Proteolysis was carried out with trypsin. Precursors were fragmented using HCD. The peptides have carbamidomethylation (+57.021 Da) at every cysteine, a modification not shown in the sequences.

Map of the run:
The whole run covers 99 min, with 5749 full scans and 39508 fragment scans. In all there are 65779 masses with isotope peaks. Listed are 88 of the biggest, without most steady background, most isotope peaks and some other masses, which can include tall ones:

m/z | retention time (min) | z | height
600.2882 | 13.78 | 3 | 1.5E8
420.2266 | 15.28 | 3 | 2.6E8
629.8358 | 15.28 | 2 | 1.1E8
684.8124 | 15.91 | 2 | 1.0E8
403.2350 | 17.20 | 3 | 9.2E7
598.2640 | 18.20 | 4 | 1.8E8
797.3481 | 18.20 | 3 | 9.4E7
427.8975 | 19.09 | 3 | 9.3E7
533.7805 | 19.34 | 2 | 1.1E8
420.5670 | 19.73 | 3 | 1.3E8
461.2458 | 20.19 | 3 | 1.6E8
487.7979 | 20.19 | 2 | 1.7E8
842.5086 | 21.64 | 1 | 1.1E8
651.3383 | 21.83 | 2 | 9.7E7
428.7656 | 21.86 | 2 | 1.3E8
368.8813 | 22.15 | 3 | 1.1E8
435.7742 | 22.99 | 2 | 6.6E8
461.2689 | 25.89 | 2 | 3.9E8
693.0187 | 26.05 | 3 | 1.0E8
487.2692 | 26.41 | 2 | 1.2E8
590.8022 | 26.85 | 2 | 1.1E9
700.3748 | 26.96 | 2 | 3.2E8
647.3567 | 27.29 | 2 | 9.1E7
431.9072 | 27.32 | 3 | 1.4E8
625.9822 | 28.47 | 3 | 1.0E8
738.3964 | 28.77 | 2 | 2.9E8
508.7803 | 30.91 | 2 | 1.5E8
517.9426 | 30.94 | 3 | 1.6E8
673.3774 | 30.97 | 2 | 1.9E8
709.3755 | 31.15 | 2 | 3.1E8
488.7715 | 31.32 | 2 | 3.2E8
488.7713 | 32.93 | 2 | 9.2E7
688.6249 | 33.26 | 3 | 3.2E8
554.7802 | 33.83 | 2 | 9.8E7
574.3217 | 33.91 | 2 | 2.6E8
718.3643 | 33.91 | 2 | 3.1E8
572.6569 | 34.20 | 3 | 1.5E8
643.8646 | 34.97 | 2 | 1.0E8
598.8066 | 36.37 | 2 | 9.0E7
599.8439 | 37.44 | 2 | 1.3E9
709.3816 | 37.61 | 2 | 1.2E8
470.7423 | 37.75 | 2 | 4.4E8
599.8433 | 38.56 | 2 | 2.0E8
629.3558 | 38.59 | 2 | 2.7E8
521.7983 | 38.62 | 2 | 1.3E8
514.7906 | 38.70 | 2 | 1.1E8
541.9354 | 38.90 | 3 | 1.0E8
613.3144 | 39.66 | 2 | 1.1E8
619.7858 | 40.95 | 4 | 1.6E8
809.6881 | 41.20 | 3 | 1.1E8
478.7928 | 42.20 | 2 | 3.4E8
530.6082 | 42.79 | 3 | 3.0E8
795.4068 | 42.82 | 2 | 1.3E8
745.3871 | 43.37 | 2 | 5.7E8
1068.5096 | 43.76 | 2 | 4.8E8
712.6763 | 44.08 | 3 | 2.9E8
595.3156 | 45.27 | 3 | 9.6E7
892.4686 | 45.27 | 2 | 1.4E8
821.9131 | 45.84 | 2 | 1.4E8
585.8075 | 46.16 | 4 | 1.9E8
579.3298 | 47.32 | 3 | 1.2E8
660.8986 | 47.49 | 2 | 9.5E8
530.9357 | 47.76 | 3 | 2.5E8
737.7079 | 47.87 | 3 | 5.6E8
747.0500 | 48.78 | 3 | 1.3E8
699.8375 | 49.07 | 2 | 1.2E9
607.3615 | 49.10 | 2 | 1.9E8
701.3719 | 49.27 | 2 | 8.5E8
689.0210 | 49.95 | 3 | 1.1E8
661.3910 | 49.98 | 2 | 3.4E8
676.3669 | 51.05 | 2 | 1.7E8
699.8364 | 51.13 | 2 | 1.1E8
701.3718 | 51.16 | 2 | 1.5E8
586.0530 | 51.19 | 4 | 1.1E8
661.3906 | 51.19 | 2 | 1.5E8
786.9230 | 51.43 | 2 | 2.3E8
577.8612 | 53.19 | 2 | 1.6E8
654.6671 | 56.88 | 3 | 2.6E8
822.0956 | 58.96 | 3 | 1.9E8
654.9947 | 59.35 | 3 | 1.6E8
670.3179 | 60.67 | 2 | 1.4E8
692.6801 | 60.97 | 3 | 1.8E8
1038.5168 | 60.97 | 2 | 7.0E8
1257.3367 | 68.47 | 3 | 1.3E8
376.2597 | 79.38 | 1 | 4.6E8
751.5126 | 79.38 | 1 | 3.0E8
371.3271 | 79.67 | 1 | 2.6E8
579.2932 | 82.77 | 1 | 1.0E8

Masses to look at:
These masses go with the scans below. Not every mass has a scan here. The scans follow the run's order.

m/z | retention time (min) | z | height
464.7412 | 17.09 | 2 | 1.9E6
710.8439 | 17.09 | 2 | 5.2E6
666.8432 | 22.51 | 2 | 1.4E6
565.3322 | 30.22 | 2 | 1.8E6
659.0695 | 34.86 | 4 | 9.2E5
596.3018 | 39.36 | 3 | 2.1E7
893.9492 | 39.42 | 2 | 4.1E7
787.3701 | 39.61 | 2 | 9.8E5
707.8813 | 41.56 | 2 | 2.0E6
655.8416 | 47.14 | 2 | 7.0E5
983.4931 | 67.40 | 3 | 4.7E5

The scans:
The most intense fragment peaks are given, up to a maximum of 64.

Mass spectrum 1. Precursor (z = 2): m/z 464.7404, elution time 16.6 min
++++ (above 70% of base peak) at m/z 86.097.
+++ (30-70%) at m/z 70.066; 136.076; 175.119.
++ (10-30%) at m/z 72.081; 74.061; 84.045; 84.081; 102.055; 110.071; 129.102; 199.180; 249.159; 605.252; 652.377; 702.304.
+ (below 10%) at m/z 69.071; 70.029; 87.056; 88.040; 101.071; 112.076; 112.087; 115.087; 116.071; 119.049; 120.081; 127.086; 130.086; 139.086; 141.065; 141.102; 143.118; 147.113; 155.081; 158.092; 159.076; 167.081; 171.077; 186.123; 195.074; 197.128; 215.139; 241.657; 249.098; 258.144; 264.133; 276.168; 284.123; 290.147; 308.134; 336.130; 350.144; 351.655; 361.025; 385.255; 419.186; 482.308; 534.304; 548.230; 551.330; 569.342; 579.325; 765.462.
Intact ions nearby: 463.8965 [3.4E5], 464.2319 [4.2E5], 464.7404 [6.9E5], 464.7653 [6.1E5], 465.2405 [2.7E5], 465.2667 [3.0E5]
Top hit: LIPGEEDR, 0.99
Assignments: 175.119 [y1] | 290.147 [y2] | 419.186 [y3] | 548.230 [y4] | 605.252 [y5] | 702.304 [y6] | 351.655 [y6²⁺] | 158.092 [y1-NH3] | 199.180 [a2] | 127.086 [int. PG-CO] | 155.081 [int. PG] | 284.123 [int. PGE] | 70.066 [immonium P] | 84.045 [immonium E-H2O] | 86.097 [immonium L/I] | 88.040 [immonium D] | 102.055 [immonium E] | 112.087 [immonium R-NH3]

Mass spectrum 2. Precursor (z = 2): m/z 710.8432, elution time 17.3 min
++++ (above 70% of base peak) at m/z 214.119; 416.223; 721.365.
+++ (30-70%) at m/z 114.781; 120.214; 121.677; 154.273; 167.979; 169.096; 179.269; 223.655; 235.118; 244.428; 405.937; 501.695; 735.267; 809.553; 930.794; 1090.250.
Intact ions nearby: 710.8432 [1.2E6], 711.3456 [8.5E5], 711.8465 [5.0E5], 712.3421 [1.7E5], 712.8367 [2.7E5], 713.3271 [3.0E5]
Top hit: VNLEEDPHAPGSR, 0.55
Assignments: 416.223 [y4] | 721.365 [y7] | 214.119 [b2]

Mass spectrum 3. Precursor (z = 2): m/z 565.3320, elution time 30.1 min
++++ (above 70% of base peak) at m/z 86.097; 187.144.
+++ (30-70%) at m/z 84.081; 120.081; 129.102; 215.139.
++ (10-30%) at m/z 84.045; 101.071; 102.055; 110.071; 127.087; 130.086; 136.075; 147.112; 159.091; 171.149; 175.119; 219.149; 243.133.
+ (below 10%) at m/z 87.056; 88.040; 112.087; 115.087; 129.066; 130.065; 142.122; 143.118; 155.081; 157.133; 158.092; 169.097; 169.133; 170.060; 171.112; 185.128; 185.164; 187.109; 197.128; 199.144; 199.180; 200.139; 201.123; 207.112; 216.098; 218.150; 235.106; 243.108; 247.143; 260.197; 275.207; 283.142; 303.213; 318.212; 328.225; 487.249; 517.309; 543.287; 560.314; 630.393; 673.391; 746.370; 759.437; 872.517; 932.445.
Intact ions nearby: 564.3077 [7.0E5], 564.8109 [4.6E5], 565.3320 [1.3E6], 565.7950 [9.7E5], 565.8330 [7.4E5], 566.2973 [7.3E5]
Top hit: TLLEIGNAK[Carbamyl]K, 0.70
Assignments: 147.112 [y1] | 318.212 [y2] | 560.314 [y5] | 673.391 [y6] | 215.139 [b2] | 328.225 [b3] | 129.102 [y1-H2O] | 130.086 [y1-NH3] | 543.287 [y5-NH3] | 197.128 [b2-H2O] | 187.144 [a2] | 243.108 [int. GNA] | 84.045 [immonium E-H2O] | 84.081 [immonium K-NH3] | 86.097 [immonium L/I] | 87.056 [immonium N] | 102.055 [immonium E]

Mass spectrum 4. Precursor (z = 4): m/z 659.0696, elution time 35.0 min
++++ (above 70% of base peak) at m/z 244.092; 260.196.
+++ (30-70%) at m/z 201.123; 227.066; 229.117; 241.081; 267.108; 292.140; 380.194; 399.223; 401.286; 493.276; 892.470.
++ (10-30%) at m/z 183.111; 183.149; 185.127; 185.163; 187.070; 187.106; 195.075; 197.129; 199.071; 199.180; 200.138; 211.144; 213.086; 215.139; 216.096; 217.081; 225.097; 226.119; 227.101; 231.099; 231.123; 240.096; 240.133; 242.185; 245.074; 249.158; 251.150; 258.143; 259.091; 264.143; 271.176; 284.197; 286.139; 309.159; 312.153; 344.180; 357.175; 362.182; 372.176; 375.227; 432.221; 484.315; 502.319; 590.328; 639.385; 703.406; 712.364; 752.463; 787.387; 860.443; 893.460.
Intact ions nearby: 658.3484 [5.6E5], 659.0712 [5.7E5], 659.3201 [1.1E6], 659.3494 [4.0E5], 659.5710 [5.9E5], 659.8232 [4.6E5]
Top hit: K[Carbamyl]HSEKEEEEEEDEPLIHEIIK, 0.30 / KHSEK[Carbamyl]EEEEEEDEPLIHEIIK, 0.05
Positional isomers that this scan does not fully resolve.
Assignments for the leading candidate: 260.196 [y2] | 502.319 [y4] | 639.385 [y5] | 752.463 [y6] | 242.185 [y2-H2O] | 484.315 [y4-H2O] | 292.140 [b2-NH3]

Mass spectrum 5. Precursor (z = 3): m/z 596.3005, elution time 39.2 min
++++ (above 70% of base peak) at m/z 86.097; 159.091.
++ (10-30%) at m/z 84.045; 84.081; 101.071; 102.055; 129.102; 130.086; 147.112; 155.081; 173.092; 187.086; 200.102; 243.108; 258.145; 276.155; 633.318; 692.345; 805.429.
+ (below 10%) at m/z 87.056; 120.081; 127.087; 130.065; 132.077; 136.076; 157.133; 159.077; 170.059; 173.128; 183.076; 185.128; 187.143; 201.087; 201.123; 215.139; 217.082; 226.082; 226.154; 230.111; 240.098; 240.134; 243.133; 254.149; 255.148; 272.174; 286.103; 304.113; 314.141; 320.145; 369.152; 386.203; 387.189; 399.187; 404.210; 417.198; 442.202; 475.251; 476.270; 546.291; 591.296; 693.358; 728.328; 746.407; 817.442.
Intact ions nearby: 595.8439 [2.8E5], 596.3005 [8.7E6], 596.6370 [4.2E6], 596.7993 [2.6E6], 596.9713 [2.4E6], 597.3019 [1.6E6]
Top hit: NQAQQSALEALSAAQEK, 0.99
Assignments: 147.112 [y1] | 276.155 [y2] | 404.210 [y3] | 475.251 [y4] | 546.291 [y5] | 633.318 [y6] | 746.407 [y7] | 817.442 [y8] | 243.108 [b2] | 314.141 [b3] | 442.202 [b4] | 728.328 [b7] | 129.102 [y1-H2O] | 130.086 [y1-NH3] | 258.145 [y2-H2O] | 386.203 [y3-H2O] | 387.189 [y3-NH3] | 226.082 [b2-NH3] | 87.056 [a1] | 230.111 [int. SAA] | 84.045 [immonium E-H2O] | 84.081 [immonium K-NH3] | 86.097 [immonium L/I] | 101.071 [immonium Q] | 102.055 [immonium E]
Further peaks fit a co-eluting peptide: EAWLTDSIEK/2 at m/z 596.30, with 201.087 [b2] | 476.270 [y4] | 591.296 [y5] | 692.345 [y6] | 805.429 [y7]

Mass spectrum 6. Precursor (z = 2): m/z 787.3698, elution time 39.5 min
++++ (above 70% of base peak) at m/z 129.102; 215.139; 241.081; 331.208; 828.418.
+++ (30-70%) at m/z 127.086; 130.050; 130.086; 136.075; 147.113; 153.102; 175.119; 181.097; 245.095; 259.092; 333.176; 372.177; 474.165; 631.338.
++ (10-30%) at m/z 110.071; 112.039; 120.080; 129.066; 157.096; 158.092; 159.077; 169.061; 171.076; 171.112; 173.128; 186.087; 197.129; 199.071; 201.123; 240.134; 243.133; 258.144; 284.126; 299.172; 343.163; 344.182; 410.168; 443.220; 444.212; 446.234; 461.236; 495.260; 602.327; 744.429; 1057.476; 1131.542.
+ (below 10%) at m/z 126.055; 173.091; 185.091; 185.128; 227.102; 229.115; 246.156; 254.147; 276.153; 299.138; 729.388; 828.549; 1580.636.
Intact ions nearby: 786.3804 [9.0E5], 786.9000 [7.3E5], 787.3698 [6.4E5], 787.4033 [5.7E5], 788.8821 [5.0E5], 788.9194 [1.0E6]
Top hit: [Acetyl]-SEIASTDPEGVDGVR, 0.99
Assignments: 175.119 [y1] | 331.208 [y3] | 446.234 [y4] | 602.327 [y6] | 828.418 [y8] | 1131.542 [y11] | 130.050 [b1] | 259.092 [b2] | 372.177 [b3] | 443.220 [b4] | 158.092 [y1-NH3] | 241.081 [b2-H2O] | 344.182 [a3] | 284.126 [int. PEG]
Further peaks fit a co-eluting peptide: EIPM[Oxidation]NDLIGLQGEK/2 at m/z 786.90, with 147.113 [y1] | 243.133 [b2] | 276.153 [y2] | 333.176 [y3] | 461.236 [y4] | 631.338 [y6] | 744.429 [y7]

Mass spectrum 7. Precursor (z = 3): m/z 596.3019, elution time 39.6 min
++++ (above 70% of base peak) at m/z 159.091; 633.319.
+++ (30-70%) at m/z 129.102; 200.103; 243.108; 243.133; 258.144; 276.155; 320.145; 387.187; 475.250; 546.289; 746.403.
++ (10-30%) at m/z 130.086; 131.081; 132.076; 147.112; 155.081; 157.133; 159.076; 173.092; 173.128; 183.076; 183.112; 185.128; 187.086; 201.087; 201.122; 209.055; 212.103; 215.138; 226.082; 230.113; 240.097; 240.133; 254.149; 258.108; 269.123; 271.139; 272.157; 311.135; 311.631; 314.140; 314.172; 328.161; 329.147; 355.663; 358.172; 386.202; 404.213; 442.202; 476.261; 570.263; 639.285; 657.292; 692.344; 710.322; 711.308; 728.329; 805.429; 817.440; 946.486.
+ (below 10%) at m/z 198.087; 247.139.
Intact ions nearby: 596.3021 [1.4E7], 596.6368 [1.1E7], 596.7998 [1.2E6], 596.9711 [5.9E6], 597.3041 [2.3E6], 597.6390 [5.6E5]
The same precursor as scan 5 and at about the same time. The peaks in common include that scan's y1, y2, y3, y4, y5, y6, y7 and y8.
Top hit: NQAQQSALEALSAAQEK, 0.99
Assignments: 147.112 [y1] | 276.155 [y2] | 404.213 [y3] | 475.250 [y4] | 546.289 [y5] | 633.319 [y6] | 746.403 [y7] | 817.440 [y8] | 946.486 [y9] | 243.108 [b2] | 442.202 [b4] | 570.263 [b5] | 657.292 [b6] | 728.329 [b7] | 129.102 [y1-H2O] | 130.086 [y1-NH3] | 258.144 [y2-H2O] | 386.202 [y3-H2O] | 387.187 [y3-NH3] | 226.082 [b2-NH3] | 639.285 [b6-H2O] | 710.322 [b7-H2O] | 711.308 [b7-NH3] | 131.081 [int. SA-CO] | 157.133 [int. AL-CO] | 159.076 [int. SA] | 173.092 [int. EA-CO] | 173.128 [int. LS-CO] | 183.076 [int. EA-H2O] | 183.112 [int. LS-H2O] | 185.128 [int. AL] | 200.103 [int. QA] | 201.087 [int. EA] | 201.122 [int. LS] | 212.103 [int. SAA-H2O] | 215.138 [int. LE-CO] | 230.113 [int. SAA] | 240.097 [int. QE-H2O] | 243.133 [int. LE] | 258.108 [int. QE] | 271.139 [int. AAQ] | 311.135 [int. AQE-H2O] | 314.172 [int. ALE] | 328.161 [int. QAQ] | 329.147 [int. AQE] | 358.172 [int. SAAQ]

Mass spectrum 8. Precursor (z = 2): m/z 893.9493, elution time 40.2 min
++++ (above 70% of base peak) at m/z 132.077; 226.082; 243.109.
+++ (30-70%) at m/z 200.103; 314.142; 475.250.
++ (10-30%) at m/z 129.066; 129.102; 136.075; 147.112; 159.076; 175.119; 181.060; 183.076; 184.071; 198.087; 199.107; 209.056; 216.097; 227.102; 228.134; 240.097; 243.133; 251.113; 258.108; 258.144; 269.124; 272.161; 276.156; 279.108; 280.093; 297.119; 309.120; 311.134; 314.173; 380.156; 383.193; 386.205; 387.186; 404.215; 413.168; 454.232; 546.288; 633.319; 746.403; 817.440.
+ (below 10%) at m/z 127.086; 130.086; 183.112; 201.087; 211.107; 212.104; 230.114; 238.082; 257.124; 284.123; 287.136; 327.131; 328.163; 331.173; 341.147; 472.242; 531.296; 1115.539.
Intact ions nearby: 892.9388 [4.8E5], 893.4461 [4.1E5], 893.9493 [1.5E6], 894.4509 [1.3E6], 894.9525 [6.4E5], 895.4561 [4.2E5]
The same neutral mass as scan 7, in a different charge state. The peaks in common include that scan's y1, y2, y3, y4, y5, y6, y7 and y8.
Top hit: NQAQQSALEALSAAQEK, 0.99
Assignments: 147.112 [y1] | 276.156 [y2] | 404.215 [y3] | 475.250 [y4] | 546.288 [y5] | 633.319 [y6] | 746.403 [y7] | 817.440 [y8] | 243.109 [b2] | 314.142 [b3] | 129.102 [y1-H2O] | 130.086 [y1-NH3] | 258.144 [y2-H2O] | 386.205 [y3-H2O] | 387.186 [y3-NH3] | 226.082 [b2-NH3] | 297.119 [b3-NH3] | 212.104 [int. SAA-H2O] | 230.114 [int. SAA] | 269.124 [int. QSA-H2O] | 272.161 [int. SAL] | 287.136 [int. QSA] | 314.173 [int. ALE] | 328.163 [int. QAQ]

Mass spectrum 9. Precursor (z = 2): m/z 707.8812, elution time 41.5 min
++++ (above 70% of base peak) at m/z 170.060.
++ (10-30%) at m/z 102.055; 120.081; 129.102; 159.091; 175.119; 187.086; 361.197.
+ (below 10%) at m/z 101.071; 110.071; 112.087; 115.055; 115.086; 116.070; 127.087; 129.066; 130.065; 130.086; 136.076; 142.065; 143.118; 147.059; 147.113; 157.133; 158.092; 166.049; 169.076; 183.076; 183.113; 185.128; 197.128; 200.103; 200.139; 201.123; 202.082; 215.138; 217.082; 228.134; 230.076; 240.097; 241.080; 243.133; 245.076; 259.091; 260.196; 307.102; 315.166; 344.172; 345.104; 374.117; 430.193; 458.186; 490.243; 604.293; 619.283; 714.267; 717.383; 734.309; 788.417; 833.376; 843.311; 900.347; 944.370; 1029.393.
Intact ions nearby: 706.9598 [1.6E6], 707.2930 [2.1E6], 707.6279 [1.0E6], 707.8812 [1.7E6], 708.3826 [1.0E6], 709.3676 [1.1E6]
Top hit: AQSNLLAIGGDDLK, 0.90
Assignments: 147.113 [y1] | 260.196 [y2] | 604.293 [y6] | 717.383 [y7] | 788.417 [y8] | 200.103 [b2] | 129.102 [y1-H2O] | 130.086 [y1-NH3] | 183.076 [b2-NH3] | 101.071 [immonium Q]

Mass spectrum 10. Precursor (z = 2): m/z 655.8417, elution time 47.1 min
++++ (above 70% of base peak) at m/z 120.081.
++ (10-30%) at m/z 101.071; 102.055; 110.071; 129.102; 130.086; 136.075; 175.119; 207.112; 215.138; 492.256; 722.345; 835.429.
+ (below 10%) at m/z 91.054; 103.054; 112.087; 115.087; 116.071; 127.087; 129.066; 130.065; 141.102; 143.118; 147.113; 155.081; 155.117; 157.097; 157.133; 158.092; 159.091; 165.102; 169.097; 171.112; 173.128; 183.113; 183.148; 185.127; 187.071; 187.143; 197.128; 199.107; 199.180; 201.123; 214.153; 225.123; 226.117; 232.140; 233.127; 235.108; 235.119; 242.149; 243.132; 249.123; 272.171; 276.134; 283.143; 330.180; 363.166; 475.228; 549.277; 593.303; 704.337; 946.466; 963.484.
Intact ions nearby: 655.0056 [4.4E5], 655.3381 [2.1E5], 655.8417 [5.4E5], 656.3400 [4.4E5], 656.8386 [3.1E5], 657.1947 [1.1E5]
Top hit: LSFQLETPYGR, 0.99
Assignments: 175.119 [y1] | 232.140 [y2] | 492.256 [y4] | 593.303 [y5] | 722.345 [y6] | 835.429 [y7] | 963.484 [y8] | 201.123 [b2] | 158.092 [y1-NH3] | 475.228 [y4-NH3] | 704.337 [y6-H2O] | 946.466 [y8-NH3] | 183.113 [b2-H2O] | 330.180 [b3-H2O] | 173.128 [a2] | 171.112 [int. TP-CO] | 199.107 [int. TP] | 207.112 [int. SF-CO] | 214.153 [int. QL-CO] | 215.138 [int. LE-CO] | 225.123 [int. LE-H2O] | 235.108 [int. SF] | 242.149 [int. QL] | 243.132 [int. LE] | 276.134 [int. FQ] | 363.166 [int. SFQ] | 101.071 [immonium Q] | 102.055 [immonium E] | 112.087 [immonium R-NH3] | 120.081 [immonium F] | 136.075 [immonium Y]

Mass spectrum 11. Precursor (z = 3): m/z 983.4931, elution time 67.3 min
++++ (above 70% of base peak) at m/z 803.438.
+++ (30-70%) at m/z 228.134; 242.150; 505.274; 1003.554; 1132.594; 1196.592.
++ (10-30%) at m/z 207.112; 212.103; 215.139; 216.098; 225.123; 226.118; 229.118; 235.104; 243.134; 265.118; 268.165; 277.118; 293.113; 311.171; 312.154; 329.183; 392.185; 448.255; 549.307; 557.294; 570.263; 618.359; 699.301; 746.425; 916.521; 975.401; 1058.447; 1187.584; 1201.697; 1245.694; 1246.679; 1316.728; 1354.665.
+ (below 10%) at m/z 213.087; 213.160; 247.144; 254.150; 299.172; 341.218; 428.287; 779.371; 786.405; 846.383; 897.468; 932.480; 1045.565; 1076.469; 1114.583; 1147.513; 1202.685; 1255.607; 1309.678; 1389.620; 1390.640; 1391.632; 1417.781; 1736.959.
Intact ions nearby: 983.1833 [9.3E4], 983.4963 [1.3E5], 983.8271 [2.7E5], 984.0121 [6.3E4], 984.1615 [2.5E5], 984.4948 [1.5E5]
Top hit: LQSLDPSNRDEFETALESLGQIGSSVR, 0.99
Assignments: 448.255 [y4] | 505.274 [y5] | 618.359 [y6] | 746.425 [y7] | 803.438 [y8] | 916.521 [y9] | 1003.554 [y10] | 1132.594 [y11] | 1245.694 [y12] | 1316.728 [y13] | 1417.781 [y14] | 1196.592 [y22²⁺] | 242.150 [b2] | 329.183 [b3] | 557.294 [b5] | 1255.607 [b11] | 786.405 [y8-NH3] | 1114.583 [y11-H2O] | 1187.584 [y22-H2O²⁺] | 225.123 [b2-NH3] | 311.171 [b3-H2O] | 312.154 [b3-NH3] | 213.087 [int. DP] | 215.139 [int. LE-CO] | 216.098 [int. QS] | 229.118 [int. LD] | 243.134 [int. LE] | 277.118 [int. EF] | 299.172 [int. LGQ] | 570.263 [int. PSNRD]

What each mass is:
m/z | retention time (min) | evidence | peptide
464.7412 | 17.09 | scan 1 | LIPGEEDR
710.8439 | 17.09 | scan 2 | VNLEEDPHAPGSR (uncertain)
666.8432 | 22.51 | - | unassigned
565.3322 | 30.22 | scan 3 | TLLEIGNAK[Carbamyl]K (uncertain)
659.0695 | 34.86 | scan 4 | K[Carbamyl]HSEKEEEEEEDEPLIHEIIK (only a guess)
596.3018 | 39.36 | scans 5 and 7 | NQAQQSALEALSAAQEK
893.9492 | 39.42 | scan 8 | NQAQQSALEALSAAQEK
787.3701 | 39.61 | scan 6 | [Acetyl]-SEIASTDPEGVDGVR
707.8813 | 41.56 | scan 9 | AQSNLLAIGGDDLK
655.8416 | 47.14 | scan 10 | LSFQLETPYGR
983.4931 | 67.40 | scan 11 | LQSLDPSNRDEFETALESLGQIGSSVR